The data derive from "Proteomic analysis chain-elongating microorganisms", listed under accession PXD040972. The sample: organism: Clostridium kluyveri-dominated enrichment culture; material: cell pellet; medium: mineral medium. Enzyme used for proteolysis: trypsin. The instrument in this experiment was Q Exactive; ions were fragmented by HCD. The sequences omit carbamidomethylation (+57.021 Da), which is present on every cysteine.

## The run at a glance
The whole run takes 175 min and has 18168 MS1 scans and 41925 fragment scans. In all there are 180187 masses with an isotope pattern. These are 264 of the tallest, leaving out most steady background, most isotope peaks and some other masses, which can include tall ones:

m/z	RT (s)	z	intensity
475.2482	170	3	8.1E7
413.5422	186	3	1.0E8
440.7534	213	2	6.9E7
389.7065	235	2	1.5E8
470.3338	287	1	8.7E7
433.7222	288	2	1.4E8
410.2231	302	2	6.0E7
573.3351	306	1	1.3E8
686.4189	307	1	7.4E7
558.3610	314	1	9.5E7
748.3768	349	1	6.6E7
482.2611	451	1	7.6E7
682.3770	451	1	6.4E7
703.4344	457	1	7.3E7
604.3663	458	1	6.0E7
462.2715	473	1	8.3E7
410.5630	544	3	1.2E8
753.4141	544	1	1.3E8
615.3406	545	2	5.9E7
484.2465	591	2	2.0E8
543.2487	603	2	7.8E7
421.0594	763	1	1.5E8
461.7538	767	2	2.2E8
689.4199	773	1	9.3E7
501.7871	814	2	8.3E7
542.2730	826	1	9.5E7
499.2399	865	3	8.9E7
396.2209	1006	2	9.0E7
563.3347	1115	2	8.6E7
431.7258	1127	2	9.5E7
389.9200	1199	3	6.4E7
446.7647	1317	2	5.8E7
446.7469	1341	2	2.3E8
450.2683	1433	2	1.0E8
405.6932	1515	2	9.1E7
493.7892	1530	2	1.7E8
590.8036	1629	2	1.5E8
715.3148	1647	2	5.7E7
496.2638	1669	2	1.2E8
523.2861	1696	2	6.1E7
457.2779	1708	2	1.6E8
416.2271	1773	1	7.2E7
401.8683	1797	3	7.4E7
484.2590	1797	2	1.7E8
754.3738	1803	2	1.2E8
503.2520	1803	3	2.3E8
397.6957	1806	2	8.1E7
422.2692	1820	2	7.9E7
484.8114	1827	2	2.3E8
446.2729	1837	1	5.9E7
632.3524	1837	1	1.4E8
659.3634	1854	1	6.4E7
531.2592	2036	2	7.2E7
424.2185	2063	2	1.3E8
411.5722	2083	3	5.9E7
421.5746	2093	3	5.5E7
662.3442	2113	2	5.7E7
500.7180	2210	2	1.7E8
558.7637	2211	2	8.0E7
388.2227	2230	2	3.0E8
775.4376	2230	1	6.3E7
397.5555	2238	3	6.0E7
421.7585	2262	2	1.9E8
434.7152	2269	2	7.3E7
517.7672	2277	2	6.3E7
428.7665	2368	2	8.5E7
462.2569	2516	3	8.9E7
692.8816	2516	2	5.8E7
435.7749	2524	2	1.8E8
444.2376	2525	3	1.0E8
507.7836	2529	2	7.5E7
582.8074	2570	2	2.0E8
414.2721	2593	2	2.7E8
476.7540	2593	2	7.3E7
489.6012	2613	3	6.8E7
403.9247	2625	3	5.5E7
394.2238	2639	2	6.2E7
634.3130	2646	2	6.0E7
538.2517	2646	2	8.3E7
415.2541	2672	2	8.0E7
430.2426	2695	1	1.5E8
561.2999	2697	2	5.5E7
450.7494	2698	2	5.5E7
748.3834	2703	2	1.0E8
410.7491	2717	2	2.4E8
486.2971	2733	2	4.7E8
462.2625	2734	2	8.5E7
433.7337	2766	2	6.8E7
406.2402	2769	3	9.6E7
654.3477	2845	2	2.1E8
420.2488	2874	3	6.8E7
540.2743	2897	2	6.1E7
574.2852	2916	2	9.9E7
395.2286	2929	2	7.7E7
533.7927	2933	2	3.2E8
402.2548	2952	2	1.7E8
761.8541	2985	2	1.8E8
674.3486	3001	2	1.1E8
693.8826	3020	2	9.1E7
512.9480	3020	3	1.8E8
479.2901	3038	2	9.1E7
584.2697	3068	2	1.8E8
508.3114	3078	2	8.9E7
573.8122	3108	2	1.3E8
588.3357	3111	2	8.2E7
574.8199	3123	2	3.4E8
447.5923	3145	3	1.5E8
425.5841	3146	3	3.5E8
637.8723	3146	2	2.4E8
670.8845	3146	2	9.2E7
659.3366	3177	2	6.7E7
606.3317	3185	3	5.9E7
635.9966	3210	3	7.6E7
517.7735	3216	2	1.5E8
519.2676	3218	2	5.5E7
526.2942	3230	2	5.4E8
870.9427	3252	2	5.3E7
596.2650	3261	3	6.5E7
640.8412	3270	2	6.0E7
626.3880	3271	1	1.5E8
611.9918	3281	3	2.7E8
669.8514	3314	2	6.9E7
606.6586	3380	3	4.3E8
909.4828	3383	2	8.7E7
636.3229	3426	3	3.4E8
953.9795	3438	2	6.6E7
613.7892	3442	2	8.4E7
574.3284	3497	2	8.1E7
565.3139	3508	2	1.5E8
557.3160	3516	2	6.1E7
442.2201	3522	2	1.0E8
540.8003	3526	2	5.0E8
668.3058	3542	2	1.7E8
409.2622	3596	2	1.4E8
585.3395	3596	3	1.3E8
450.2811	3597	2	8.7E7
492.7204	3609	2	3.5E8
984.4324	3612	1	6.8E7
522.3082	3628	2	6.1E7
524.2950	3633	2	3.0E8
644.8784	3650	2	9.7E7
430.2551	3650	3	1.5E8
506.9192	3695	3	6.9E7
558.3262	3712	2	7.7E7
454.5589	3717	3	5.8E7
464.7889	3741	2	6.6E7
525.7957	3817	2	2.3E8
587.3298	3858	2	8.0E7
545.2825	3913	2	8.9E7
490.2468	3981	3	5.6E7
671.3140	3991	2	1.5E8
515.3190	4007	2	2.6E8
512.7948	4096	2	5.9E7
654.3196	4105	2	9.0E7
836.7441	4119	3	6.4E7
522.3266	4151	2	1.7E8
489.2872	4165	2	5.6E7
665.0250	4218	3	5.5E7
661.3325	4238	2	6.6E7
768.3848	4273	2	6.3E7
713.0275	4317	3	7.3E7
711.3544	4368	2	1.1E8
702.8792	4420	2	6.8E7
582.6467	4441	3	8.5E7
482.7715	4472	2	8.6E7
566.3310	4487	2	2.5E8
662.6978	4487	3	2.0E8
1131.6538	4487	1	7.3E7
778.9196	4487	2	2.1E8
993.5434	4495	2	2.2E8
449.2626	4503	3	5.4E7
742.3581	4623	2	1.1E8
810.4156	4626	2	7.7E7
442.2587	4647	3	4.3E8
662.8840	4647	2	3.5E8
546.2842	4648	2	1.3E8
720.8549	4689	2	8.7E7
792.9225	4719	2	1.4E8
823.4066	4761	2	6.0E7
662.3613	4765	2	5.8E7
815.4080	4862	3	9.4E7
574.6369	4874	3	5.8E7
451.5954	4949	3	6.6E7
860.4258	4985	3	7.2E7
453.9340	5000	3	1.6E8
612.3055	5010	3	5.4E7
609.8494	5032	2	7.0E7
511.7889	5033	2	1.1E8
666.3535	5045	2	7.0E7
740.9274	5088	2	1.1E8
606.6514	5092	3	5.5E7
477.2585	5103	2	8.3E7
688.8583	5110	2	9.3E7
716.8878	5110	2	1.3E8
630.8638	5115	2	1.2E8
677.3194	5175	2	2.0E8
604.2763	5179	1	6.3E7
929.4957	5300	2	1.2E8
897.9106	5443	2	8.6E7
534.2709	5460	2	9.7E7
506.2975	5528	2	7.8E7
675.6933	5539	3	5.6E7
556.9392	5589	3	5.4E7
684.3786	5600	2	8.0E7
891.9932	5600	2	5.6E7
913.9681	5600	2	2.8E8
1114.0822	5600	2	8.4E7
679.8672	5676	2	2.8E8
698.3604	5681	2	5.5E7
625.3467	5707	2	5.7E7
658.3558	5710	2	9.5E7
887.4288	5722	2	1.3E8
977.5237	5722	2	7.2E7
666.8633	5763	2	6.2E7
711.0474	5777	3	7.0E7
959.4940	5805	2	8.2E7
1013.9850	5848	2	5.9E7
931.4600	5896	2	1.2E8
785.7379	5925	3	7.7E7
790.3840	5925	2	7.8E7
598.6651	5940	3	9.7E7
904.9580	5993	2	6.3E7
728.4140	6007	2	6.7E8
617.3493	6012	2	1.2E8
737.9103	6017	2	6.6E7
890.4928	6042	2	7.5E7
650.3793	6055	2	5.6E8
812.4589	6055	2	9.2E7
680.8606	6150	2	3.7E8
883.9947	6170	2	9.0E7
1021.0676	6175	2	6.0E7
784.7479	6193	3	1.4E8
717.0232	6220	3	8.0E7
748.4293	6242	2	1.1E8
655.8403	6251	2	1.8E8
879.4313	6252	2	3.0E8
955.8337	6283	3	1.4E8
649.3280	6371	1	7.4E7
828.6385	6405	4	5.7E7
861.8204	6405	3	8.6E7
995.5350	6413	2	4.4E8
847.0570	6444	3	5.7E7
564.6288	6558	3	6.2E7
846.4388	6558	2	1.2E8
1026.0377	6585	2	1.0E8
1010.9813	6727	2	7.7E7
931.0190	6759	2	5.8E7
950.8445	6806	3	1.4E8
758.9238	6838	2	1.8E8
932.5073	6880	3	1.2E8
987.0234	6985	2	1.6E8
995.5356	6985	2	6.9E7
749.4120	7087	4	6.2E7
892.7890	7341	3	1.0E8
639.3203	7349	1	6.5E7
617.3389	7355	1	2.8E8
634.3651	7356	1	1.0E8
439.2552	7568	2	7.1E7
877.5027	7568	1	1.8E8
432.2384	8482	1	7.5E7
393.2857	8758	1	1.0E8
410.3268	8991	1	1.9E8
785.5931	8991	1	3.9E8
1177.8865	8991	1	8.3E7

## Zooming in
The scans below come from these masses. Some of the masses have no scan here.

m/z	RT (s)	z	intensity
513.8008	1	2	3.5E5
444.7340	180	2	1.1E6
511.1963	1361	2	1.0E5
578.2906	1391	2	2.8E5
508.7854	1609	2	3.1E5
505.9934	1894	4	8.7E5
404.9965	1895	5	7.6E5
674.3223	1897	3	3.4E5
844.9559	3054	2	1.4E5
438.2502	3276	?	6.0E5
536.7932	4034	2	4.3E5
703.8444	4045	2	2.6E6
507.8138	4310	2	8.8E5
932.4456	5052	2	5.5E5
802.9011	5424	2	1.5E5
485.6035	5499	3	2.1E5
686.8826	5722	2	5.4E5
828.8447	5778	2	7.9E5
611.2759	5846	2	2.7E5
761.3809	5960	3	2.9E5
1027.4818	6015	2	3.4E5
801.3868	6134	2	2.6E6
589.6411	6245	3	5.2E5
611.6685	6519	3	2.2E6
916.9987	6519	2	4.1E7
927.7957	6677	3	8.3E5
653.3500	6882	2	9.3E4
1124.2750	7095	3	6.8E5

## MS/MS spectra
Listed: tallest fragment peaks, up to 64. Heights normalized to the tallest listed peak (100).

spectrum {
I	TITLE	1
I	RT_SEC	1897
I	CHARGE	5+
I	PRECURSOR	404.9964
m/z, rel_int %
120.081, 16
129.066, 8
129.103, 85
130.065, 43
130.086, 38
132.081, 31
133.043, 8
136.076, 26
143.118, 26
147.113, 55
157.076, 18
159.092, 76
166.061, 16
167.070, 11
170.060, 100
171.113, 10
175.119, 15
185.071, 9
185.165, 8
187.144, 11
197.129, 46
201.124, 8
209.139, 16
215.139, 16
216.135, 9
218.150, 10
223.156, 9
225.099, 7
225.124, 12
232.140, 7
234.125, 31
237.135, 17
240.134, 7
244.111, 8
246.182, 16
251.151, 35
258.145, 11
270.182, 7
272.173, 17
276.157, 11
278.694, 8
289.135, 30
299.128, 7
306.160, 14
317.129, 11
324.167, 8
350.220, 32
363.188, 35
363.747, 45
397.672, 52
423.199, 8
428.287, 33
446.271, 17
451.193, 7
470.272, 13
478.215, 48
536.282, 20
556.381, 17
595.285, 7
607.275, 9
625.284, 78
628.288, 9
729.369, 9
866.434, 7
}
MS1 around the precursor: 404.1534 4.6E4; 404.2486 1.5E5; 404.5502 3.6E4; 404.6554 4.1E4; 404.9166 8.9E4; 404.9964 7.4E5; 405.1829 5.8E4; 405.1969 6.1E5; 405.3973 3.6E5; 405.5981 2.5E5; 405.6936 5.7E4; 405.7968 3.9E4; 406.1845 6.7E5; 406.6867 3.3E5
Ions assigned: 129.103: y1-H2O, 130.086: y1-NH3, 133.043: imm(C(cam)), 147.113: y1, 185.165: a2, 246.182: y2, 350.220: b3, 470.272: y4, 628.288: y10^2+, 729.369: y6, 866.434: y7
Top hit: VIHVEGMTCQHCVSHVK - 90%

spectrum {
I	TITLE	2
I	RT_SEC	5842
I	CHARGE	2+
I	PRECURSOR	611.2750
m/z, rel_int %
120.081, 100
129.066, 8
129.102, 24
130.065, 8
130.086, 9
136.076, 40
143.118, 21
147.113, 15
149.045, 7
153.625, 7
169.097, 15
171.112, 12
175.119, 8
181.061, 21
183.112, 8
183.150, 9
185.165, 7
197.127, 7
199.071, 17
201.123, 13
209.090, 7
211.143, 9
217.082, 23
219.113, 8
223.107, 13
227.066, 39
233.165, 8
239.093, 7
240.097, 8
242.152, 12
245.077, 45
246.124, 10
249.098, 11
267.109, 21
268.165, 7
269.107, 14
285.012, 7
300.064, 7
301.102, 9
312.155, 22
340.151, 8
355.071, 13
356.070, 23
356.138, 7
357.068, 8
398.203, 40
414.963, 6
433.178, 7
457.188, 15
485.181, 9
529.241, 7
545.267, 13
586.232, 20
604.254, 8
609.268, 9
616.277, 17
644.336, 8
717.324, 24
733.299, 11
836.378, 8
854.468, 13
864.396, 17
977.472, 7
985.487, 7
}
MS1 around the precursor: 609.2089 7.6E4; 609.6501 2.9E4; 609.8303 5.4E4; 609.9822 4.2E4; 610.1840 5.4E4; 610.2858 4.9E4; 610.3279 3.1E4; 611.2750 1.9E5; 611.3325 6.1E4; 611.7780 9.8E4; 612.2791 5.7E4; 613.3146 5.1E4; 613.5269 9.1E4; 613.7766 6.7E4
Ions assigned: 120.081: imm(F), 217.082: a2, 227.066: b2-H2O, 245.077: b2, 340.151: b3-H2O, 356.138: internal SMH, 398.203: y3, 457.188: internal TSMH, 485.181: internal SMHE, 529.241: y4, 616.277: y5, 717.324: y6, 864.396: y7, 977.472: y8
Top hit: EDIFTSMHEI - 95%

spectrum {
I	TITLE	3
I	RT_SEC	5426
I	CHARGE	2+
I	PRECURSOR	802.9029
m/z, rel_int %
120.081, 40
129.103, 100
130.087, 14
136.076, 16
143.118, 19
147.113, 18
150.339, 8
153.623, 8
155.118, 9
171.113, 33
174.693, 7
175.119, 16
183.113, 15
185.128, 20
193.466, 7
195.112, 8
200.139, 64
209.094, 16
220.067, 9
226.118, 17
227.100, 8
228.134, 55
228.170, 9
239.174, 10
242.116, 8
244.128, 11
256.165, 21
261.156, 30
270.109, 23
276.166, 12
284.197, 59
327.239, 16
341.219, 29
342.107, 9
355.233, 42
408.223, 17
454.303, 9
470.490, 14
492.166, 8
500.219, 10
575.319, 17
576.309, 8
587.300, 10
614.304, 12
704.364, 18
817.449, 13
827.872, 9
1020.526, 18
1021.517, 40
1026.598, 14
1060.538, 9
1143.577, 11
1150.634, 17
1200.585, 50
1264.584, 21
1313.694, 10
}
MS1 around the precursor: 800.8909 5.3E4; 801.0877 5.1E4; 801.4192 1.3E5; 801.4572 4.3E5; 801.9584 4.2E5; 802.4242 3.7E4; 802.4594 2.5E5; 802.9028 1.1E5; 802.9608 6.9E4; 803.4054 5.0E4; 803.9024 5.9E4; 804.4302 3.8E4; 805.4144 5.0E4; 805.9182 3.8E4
Ions assigned: 175.119: y1, 200.139: a2, 228.134: b2, 276.166: y2, 284.197: internal LIG, 341.219: b3, 575.319: y5, 704.364: y6, 817.449: y7, 1060.538: y9, 1200.585: y11-CH4SO, 1264.584: y11
Top hit: NLIGM[Oxidation]NELEEAVTR - 99%

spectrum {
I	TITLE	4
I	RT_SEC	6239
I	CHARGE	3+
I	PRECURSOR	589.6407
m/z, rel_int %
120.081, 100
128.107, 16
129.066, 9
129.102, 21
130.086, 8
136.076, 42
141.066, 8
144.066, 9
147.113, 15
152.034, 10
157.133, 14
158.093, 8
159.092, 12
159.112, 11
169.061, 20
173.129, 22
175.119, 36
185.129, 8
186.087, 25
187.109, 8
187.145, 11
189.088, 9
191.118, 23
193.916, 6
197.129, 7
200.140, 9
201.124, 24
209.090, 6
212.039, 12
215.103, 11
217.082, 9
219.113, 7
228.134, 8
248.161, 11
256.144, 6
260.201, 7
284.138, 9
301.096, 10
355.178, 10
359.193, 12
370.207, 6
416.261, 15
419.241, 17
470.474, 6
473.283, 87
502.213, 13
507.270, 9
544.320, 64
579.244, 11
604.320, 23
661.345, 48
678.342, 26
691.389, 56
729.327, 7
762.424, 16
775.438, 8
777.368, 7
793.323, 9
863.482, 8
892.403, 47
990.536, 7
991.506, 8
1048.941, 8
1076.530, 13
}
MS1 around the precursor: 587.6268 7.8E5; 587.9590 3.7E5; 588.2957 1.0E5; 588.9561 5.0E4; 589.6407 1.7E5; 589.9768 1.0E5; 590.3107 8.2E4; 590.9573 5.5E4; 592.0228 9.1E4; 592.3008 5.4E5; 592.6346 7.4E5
Ions assigned: 120.081: imm(F), 129.066: internal AG, 136.076: imm(Y), 157.133: internal IA-CO, 158.093: y1-NH3, 175.119: y1, 185.129: internal IA, 186.087: internal AGG, 187.109: internal DV-CO, 191.118: internal AF-CO, 215.103: internal DV, 219.113: internal AF, 228.134: internal GGL, 416.261: y4, 473.283: y5, 544.320: y6, 579.244: b5, 691.389: y7, 762.424: y8, 892.403: b8, 990.536: y10, 1076.530: b10
Top hit: DKGYDVVDIAFAGGLAR - 99%

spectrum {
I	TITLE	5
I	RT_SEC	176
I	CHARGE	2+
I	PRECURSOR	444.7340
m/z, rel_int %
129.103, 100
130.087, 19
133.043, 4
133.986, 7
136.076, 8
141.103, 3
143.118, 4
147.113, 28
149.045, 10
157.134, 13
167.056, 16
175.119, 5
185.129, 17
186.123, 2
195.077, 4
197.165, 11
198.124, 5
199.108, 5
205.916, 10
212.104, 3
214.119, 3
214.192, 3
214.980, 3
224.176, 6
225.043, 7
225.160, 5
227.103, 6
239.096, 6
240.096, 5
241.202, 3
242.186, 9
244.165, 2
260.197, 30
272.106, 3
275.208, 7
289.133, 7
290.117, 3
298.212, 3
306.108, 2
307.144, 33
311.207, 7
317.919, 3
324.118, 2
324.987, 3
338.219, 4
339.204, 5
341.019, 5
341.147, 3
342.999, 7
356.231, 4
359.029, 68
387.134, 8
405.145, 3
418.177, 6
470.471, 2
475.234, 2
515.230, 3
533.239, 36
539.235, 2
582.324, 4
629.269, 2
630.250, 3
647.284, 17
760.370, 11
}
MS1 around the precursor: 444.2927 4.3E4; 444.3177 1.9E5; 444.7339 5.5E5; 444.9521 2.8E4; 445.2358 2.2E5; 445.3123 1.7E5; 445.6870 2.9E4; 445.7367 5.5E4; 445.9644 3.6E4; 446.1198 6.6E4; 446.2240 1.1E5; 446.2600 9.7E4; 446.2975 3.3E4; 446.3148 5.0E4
Ions assigned: 129.103: y1-H2O, 130.087: y1-NH3, 133.043: imm(C(cam)), 147.113: y1, 214.192: a2, 224.176: b2-H2O, 225.160: b2-NH3, 242.186: b2, 289.133: y2-H2O, 290.117: y2-NH3, 307.144: y2, 338.219: b3-H2O, 339.204: b3-NH3, 341.147: internal NPE, 356.231: b3, 387.134: internal PEC, 418.177: y3-H2O, 515.230: y4-H2O, 533.239: y4, 582.324: b5, 629.269: y5-H2O, 630.250: y5-NH3, 647.284: y5, 760.370: y6
Top hit: KLNPECK - 99%

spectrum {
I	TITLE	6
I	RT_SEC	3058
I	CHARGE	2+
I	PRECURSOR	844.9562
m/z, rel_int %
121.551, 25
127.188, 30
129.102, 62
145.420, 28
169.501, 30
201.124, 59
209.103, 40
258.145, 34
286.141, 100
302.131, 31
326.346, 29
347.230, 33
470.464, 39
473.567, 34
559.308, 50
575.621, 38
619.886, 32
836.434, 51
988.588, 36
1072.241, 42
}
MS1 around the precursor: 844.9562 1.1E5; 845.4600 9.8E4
Ions assigned: 129.102: y1-H2O, 258.145: a3, 286.141: b3, 347.230: y3, 559.308: y5, 836.434: p-NH3^2+
Top hit: IGDINSTTVTKPDLSK - 60%

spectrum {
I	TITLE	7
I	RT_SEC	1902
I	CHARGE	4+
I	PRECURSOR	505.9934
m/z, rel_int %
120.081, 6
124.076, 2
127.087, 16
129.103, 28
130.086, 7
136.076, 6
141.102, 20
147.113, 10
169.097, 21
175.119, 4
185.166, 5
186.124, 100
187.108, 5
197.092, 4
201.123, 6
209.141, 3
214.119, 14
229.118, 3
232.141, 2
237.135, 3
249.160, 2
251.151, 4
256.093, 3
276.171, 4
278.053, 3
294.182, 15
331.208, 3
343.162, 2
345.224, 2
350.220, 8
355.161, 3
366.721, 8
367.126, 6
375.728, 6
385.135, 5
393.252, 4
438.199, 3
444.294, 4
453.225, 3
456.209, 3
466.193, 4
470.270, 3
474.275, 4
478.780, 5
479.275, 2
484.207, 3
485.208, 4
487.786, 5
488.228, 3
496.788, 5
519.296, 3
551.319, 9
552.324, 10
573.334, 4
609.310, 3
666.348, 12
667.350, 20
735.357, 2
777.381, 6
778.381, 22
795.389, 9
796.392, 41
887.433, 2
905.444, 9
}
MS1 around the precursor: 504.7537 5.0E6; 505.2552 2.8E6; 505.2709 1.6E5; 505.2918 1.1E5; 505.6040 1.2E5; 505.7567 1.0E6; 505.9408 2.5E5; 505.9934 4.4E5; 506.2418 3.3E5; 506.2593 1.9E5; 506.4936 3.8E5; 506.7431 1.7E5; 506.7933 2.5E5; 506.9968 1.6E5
Same neutral mass as scan 1, in a different charge state and at about the same time. The peaks in common include that scan's b3, y1 and y4.
Ions assigned: 129.103: y1-H2O, 130.086: y1-NH3, 147.113: y1, 185.166: a2, 276.171: y5-H2O^2+, 350.220: b3, 470.270: y4, 551.319: y5-H2O, 552.324: y5-NH3
Top hit: VIHVEGMTCQHCVSHVK - 60%

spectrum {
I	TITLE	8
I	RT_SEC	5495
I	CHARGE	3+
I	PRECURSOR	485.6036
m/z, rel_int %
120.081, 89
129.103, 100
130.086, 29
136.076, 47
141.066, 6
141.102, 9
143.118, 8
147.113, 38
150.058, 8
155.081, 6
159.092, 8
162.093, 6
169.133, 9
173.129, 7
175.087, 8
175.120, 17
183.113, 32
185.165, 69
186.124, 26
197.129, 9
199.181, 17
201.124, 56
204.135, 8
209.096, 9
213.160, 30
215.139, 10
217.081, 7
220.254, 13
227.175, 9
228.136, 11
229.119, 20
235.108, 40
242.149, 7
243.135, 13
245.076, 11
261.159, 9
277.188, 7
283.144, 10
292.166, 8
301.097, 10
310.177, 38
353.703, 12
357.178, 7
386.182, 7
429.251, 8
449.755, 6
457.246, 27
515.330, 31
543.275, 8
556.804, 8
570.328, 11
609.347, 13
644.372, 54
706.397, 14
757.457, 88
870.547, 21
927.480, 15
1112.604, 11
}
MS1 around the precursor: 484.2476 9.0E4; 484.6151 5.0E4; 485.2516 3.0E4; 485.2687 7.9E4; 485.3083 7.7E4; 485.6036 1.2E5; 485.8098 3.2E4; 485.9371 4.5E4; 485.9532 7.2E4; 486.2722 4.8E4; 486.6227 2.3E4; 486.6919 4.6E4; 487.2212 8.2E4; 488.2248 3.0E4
Ions assigned: 120.081: imm(F), 129.103: y1-H2O, 130.086: y1-NH3, 136.076: imm(Y), 147.113: y1, 201.124: a2, 229.119: b2, 292.166: y2-H2O, 310.177: y2, 457.246: y3, 556.804: y9^2+, 570.328: y4, 927.480: y7, 1112.604: y9
Top hit: LDLGKDEIIFYK as its M+1 isotope - 99%

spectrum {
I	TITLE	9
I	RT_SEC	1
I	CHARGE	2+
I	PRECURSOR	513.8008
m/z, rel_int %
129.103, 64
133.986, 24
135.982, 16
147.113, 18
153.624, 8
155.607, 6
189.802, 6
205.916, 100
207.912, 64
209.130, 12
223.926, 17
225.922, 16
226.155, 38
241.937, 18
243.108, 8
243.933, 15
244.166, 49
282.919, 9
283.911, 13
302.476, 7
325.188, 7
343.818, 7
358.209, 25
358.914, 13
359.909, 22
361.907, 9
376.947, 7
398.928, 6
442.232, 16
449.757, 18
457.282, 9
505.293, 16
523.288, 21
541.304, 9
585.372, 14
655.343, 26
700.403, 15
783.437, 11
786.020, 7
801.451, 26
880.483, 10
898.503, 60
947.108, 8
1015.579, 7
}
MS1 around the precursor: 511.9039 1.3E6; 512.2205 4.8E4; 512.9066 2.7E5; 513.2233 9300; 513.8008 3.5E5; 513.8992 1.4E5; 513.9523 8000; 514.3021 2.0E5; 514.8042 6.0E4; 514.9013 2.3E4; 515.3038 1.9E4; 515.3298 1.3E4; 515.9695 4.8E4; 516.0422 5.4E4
Ions assigned: 129.103: y1-H2O, 147.113: y1, 209.130: b2-NH3, 226.155: b2, 244.166: y2, 358.209: y3, 442.232: b4, 449.757: y8^2+, 457.282: y4, 505.293: p-NH3^2+, 541.304: internal PTDKV, 585.372: y5, 655.343: internal PTDKVN, 700.403: y6, 783.437: b7, 801.451: y7, 880.483: b8, 898.503: y8
Top hit: KPTDKVNPK - 99%

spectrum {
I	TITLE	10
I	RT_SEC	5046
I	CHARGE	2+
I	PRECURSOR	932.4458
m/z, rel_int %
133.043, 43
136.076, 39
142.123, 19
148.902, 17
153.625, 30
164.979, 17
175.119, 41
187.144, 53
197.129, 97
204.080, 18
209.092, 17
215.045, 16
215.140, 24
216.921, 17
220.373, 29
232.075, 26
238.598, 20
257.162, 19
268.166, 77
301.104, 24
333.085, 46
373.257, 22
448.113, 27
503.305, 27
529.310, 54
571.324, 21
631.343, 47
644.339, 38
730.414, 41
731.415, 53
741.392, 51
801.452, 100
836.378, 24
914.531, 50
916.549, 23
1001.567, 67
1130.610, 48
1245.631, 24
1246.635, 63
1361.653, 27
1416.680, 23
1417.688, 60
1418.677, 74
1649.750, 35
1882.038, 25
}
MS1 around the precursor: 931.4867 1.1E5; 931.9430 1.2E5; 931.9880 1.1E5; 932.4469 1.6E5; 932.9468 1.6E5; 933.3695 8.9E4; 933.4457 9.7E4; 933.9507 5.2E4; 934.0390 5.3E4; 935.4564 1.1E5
Ions assigned: 133.043: imm(C(cam)), 175.119: y1, 187.144: a2, 197.129: b2-H2O, 204.080: internal AC-CO, 215.140: b2, 232.075: internal AC, 257.162: y2-NH3, 268.166: b3-H2O, 333.085: internal CGD, 373.257: y3, 448.113: internal CGDD, 631.343: y5, 730.414: y6, 731.415: y6 13C, 801.452: y7, 914.531: y8, 1001.567: y9, 1130.610: y10, 1245.631: y11, 1246.635: y11 13C, 1417.688: y13
Top hit: ITACGDDESLAVEEVVR as its M+1 isotope - 99%

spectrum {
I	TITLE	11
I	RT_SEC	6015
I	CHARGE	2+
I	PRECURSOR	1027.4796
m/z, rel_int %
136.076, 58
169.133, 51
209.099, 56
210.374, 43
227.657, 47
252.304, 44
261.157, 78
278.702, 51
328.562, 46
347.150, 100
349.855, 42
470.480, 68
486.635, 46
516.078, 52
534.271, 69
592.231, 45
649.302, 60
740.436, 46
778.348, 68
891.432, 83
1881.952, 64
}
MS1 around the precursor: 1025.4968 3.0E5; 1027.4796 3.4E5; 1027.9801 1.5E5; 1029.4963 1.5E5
Ions assigned: 136.076: imm(Y), 261.157: y2, 534.271: y4, 649.302: y5, 778.348: y6, 891.432: y7
Top hit: YGLSQEEQQVLEDCINK as its M+1 isotope - 85%

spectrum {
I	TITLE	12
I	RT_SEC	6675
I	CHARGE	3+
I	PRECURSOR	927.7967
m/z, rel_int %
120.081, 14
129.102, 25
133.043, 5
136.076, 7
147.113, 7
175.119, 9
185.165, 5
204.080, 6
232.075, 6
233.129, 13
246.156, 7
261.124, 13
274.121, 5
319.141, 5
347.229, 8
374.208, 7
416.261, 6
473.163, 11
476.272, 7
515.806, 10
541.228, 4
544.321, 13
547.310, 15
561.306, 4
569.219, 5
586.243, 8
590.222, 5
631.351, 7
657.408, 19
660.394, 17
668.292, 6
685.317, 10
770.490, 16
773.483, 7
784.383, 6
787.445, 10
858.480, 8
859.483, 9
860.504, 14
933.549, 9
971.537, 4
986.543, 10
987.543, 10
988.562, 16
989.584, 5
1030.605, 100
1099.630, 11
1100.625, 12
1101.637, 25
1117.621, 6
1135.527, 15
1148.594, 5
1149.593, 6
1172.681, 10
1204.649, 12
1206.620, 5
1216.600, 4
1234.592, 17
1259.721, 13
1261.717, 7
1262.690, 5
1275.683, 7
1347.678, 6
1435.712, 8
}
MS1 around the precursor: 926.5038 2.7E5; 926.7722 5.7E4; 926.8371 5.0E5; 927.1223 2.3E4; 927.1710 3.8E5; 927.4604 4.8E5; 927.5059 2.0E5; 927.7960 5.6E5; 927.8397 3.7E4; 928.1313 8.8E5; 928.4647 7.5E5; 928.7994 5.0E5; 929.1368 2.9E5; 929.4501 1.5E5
Ions assigned: 120.081: imm(F), 129.102: y1-H2O, 133.043: imm(C(cam)), 147.113: y1, 347.229: y3, 476.272: y4, 547.310: y5, 660.394: y6, 773.483: y7, 860.504: y8, 971.537: y9-NH3, 988.562: y9, 1117.621: y10, 1204.649: y11, 1216.600: b12-NH3, 1275.683: y12, 1435.712: y13
Top hit: KVIGSDTFDNGVICASEQSIIAETVK - 90%

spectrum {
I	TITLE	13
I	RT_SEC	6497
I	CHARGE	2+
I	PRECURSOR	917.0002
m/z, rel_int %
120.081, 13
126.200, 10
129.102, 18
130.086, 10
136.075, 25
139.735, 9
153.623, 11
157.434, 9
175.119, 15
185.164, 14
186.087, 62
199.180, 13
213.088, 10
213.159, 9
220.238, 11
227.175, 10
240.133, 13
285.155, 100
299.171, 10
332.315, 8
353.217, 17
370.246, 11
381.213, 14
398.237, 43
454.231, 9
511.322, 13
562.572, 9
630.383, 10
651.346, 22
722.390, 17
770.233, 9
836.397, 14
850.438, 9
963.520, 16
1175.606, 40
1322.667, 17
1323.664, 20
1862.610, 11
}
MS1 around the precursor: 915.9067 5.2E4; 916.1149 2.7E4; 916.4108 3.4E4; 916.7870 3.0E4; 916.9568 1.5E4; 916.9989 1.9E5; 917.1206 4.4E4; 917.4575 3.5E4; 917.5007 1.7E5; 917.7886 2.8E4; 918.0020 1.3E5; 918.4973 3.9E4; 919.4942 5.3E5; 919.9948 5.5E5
Ions assigned: 120.081: imm(F), 129.102: y1-H2O, 130.086: y1-NH3, 136.075: imm(Y), 185.164: internal VL-CO, 186.087: b2, 199.180: internal LI-CO, 213.088: internal PD, 213.159: internal VL, 227.175: internal LI, 285.155: b3, 370.246: a4, 381.213: b4-NH3, 398.237: b4, 454.231: internal PDIQ, 511.322: b5, 651.346: y6, 722.390: y7, 850.438: y8, 963.520: y9, 1175.606: y11, 1322.667: y12, 1323.664: y12 13C
Top hit: ANVLIFPDIQAGNIGYK - 99%

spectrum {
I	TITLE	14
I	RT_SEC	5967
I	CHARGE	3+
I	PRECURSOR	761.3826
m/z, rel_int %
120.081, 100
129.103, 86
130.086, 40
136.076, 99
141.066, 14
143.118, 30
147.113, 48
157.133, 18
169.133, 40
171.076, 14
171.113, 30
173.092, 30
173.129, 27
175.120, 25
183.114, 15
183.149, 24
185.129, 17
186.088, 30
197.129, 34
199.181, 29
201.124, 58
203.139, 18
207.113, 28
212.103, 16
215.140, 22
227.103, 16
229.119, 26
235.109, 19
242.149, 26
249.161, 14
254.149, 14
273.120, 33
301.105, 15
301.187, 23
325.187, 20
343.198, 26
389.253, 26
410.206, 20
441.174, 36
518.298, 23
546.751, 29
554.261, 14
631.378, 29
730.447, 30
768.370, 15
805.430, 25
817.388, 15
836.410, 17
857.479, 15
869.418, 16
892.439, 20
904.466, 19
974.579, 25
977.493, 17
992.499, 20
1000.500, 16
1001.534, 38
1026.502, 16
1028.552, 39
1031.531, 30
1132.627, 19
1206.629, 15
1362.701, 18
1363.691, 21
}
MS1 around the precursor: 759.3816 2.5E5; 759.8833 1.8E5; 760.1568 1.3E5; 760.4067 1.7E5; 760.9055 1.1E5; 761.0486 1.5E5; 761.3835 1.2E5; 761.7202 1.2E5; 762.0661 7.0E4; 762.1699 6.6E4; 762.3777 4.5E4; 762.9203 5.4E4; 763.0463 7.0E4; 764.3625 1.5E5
Ions assigned: 129.103: y1-H2O, 130.086: y1-NH3, 136.076: imm(Y), 147.113: y1, 242.149: internal GIA, 273.120: internal SGQ, 389.253: y4, 441.174: b5-H2O, 518.298: y5, 554.261: b6-H2O, 631.378: y6, 730.447: y7, 974.579: y9, 1362.701: y13
Top hit: ESGQGIAYLDDGTMIVIEGGKK as its M+1 isotope - 90%

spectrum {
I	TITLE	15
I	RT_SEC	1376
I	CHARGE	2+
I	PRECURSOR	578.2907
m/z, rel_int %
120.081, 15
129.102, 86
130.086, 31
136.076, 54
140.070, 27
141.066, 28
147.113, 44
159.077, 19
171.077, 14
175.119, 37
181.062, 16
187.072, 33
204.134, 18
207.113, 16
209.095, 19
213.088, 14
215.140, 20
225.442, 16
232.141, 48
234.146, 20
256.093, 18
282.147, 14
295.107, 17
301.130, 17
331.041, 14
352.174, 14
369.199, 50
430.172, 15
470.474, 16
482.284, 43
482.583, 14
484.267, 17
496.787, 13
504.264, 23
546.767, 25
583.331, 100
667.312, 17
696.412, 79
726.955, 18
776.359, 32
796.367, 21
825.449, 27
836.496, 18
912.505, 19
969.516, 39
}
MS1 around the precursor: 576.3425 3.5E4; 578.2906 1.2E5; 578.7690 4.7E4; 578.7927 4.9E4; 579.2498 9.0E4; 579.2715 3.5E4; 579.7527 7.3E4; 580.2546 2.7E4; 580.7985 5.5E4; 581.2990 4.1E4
Ions assigned: 159.077: a2, 175.119: y1, 187.072: b2, 215.140: internal LT, 232.141: y2, 352.174: y3-NH3, 369.199: y3, 482.284: y4, 583.331: y5, 696.412: y6, 969.516: y9
Top hit: ADGSELTLHGR - 99%

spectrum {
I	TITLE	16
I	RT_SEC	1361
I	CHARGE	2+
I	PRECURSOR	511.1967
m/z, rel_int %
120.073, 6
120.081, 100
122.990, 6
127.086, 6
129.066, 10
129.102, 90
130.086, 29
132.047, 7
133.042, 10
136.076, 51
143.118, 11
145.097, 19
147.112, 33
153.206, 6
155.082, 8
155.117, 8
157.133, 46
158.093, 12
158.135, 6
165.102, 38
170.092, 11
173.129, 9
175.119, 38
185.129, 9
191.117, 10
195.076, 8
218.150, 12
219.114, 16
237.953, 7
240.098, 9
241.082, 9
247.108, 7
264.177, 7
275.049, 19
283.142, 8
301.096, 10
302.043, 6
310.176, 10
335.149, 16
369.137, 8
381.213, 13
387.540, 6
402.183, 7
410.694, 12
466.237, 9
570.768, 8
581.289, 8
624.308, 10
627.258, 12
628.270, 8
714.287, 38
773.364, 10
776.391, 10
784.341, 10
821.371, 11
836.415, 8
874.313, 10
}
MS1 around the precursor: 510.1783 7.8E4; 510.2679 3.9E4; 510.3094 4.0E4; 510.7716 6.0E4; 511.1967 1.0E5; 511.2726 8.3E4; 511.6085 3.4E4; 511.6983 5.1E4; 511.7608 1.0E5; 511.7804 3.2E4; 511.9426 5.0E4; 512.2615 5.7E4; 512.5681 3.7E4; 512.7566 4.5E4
Ions assigned: 120.081: imm(F), 133.042: imm(C(cam)), 136.076: imm(Y), 158.093: y1-NH3, 175.119: y1, 335.149: y2, 627.258: y4, 714.287: y5, 874.313: y6
Top hit: FCSYECR - 95%

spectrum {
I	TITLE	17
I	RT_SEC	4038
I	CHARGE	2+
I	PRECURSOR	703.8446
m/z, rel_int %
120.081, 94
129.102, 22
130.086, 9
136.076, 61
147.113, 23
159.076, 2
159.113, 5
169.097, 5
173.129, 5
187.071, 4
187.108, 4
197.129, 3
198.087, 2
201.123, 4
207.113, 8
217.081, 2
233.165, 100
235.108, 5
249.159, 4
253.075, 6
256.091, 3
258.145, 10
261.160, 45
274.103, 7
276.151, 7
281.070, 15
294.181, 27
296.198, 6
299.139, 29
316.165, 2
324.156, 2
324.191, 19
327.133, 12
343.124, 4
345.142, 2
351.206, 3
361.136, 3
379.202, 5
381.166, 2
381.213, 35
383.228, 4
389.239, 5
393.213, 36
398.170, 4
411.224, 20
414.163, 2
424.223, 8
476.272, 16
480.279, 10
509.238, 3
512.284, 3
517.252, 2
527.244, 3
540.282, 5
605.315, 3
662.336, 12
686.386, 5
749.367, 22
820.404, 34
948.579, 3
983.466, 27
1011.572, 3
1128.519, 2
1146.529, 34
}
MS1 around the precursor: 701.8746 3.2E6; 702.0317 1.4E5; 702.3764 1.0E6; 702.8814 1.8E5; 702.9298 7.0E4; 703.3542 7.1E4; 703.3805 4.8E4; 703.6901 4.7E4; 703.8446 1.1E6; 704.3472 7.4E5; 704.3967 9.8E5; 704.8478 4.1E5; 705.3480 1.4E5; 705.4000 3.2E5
Ions assigned: 120.081: imm(F), 129.102: y1-H2O, 130.086: y1-NH3, 136.076: imm(Y), 147.113: y1, 159.076: internal AS, 173.129: internal SI-CO, 187.071: internal GE, 201.123: internal SI, 207.113: internal YA-CO, 217.081: internal ES, 233.165: a2, 235.108: internal YA, 256.091: internal SGE-H2O, 258.145: y2-H2O, 261.160: b2, 274.103: internal SGE, 299.139: internal YY-CO, 327.133: internal YY, 345.142: internal ASGE, 361.136: internal SGES, 389.239: y3, 398.170: internal YYA, 424.223: b3, 476.272: y4, 605.315: y5, 662.336: y6, 749.367: y7, 820.404: y8, 983.466: y9, 1128.519: y10-H2O, 1146.529: y10
Top hit: FIYYASGESIEK - 99%

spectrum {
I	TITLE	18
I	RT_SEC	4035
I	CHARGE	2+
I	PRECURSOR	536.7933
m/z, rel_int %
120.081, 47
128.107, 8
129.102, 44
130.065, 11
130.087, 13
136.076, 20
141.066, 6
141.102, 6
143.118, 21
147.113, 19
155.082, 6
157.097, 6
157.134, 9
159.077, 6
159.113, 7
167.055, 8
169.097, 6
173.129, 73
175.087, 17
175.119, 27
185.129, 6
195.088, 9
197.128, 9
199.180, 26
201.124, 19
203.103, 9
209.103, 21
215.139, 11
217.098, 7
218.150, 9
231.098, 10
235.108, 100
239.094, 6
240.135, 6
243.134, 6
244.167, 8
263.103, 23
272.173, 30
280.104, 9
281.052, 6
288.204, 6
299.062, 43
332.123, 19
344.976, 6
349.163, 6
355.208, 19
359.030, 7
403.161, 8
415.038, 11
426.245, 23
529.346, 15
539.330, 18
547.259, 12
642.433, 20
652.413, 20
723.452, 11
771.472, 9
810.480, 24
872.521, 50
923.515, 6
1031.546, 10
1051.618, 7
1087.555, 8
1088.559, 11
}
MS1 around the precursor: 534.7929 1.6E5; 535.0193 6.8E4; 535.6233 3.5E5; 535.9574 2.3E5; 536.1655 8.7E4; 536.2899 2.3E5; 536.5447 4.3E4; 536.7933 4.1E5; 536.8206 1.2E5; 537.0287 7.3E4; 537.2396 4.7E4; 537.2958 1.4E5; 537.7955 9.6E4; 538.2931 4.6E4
Ions assigned: 120.081: imm(F), 129.102: y1-H2O, 130.087: y1-NH3, 147.113: y1, 201.124: y2-NH3, 218.150: y2, 235.108: a2, 263.103: b2, 332.123: b3-H2O, 355.208: y3, 403.161: b4-H2O, 426.245: y4, 539.330: y5, 652.413: y6, 723.452: y7, 810.480: y8
Top hit: DFSAIIAHAK - 99%

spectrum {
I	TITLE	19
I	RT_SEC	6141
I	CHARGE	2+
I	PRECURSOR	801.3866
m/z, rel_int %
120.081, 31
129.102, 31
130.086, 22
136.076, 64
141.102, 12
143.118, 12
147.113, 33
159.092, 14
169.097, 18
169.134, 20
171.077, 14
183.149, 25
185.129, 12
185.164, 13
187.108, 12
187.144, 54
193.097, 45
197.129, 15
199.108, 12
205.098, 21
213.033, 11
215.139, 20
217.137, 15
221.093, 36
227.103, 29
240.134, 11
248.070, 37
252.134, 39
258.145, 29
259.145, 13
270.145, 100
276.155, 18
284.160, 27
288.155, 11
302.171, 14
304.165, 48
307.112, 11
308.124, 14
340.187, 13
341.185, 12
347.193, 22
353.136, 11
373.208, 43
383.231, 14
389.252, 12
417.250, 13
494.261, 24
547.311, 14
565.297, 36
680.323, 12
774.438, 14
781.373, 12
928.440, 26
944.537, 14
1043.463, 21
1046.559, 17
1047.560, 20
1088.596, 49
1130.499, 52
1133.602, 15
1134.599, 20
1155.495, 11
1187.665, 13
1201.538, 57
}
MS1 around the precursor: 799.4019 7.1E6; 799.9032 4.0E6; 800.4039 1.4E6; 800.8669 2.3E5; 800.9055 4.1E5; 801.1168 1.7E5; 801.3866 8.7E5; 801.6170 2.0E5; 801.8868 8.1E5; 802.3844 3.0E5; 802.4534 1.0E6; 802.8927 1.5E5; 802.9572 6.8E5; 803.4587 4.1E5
Ions assigned: 120.081: imm(F), 129.102: y1-H2O, 130.086: y1-NH3, 136.076: imm(Y), 147.113: y1, 248.070: b2
Top hit: SCINSNNLFEYLK - 60%

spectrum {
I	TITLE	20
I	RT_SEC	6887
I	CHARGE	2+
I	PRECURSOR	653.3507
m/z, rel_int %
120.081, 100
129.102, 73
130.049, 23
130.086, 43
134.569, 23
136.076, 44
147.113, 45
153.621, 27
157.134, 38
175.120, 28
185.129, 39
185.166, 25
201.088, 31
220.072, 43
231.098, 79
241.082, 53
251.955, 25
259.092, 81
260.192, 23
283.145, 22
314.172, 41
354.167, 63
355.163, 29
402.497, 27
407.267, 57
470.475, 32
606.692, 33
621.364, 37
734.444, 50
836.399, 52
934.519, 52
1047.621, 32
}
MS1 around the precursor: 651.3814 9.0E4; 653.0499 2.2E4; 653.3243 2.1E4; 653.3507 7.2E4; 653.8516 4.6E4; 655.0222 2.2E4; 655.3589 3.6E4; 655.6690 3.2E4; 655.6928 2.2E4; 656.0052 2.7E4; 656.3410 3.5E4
Ions assigned: 120.081: imm(F), 129.102: y1-H2O, 130.086: y1-NH3, 147.113: y1, 157.134: internal LA-CO, 185.129: internal LA, 201.088: internal AE, 231.098: a2, 241.082: b2-H2O, 259.092: b2, 260.192: y2, 314.172: internal ELA, 354.167: b3-H2O, 407.267: y3, 621.364: y5, 734.444: y6, 934.519: y8, 1047.621: y9
Top hit: EELAEIVDFLK - 99%

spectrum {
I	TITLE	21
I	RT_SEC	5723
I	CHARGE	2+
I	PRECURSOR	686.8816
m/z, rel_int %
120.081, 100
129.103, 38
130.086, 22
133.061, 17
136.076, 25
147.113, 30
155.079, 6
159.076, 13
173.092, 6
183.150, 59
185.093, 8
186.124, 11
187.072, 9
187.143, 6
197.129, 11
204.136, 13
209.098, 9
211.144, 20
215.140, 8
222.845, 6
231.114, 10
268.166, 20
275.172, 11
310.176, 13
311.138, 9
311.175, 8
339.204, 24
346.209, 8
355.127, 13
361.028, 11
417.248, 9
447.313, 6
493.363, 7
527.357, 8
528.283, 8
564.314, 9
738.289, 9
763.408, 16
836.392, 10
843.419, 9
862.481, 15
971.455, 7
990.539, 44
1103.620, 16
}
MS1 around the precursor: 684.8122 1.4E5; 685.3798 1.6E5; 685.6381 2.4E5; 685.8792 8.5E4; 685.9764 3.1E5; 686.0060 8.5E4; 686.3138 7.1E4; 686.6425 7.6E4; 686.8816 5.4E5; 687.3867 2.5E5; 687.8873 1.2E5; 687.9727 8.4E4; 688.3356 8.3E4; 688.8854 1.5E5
Ions assigned: 120.081: imm(F), 129.103: y1-H2O, 130.086: y1-NH3, 147.113: y1, 155.079: b2-H2O, 173.092: b2, 183.150: internal PL-CO, 186.124: y2-H2O, 204.136: y2, 211.144: internal PL, 268.166: internal PLG, 275.172: y3, 339.204: internal PLGA, 346.209: y4, 417.248: y5, 564.314: y6, 763.408: y8, 862.481: y9, 990.539: y11, 1103.620: y12
Top hit: ATPLGAVAQFAAAGK - 99%

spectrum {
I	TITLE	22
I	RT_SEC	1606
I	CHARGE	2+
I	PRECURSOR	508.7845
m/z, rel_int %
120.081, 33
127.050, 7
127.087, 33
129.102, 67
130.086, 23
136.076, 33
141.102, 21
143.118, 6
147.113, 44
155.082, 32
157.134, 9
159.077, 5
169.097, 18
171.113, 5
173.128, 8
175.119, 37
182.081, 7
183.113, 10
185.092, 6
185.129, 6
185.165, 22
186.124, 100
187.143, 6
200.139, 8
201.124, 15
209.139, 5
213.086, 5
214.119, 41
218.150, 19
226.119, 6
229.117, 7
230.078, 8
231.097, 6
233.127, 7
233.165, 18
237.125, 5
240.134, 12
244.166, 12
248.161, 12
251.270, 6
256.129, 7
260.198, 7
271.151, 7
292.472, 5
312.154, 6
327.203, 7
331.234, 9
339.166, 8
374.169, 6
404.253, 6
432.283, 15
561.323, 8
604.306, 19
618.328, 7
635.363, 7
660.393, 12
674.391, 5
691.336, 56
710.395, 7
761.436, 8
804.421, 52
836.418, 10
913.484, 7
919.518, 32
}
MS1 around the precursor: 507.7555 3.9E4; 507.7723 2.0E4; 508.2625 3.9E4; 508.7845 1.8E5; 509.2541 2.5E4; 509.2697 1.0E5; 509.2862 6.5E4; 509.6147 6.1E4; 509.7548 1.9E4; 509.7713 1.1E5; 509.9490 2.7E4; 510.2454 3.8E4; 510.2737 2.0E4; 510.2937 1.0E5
Ions assigned: 127.087: a2, 129.102: y1-H2O, 130.086: y1-NH3, 147.113: y1, 155.082: b2, 200.139: y2-H2O, 201.124: y2-NH3, 218.150: y2, 256.129: b3, 331.234: y3, 339.166: b4-H2O, 432.283: y4, 561.323: y5, 660.393: y6, 761.436: y7
Top hit: PGTTVETLAK - 99%

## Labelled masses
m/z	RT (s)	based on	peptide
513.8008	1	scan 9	KPTDKVNPK
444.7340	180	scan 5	KLNPECK
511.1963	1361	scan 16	FCSYECR
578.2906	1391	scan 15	ADGSELTLHGR
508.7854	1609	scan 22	PGTTVETLAK
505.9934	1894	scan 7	VIHVEGMTCQHCVSHVK (uncertain)
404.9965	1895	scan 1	VIHVEGMTCQHCVSHVK
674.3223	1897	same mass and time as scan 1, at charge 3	VIHVEGMTCQHCVSHVK
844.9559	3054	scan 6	IGDINSTTVTKPDLSK (uncertain)
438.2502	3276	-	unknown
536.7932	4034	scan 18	DFSAIIAHAK
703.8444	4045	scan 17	FIYYASGESIEK
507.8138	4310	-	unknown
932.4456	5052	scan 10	ITACGDDESLAVEEVVR as its M+1 isotope
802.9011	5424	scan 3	NLIGM[Oxidation]NELEEAVTR
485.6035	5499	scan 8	LDLGKDEIIFYK as its M+1 isotope
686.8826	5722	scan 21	ATPLGAVAQFAAAGK
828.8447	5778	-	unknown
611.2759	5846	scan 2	EDIFTSMHEI
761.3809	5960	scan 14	ESGQGIAYLDDGTMIVIEGGKK as its M+1 isotope
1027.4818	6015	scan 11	YGLSQEEQQVLEDCINK as its M+1 isotope
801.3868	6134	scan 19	SCINSNNLFEYLK (uncertain)
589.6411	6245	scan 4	DKGYDVVDIAFAGGLAR
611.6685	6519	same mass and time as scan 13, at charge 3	ANVLIFPDIQAGNIGYK
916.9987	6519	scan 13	ANVLIFPDIQAGNIGYK
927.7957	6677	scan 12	KVIGSDTFDNGVICASEQSIIAETVK
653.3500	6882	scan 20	EELAEIVDFLK
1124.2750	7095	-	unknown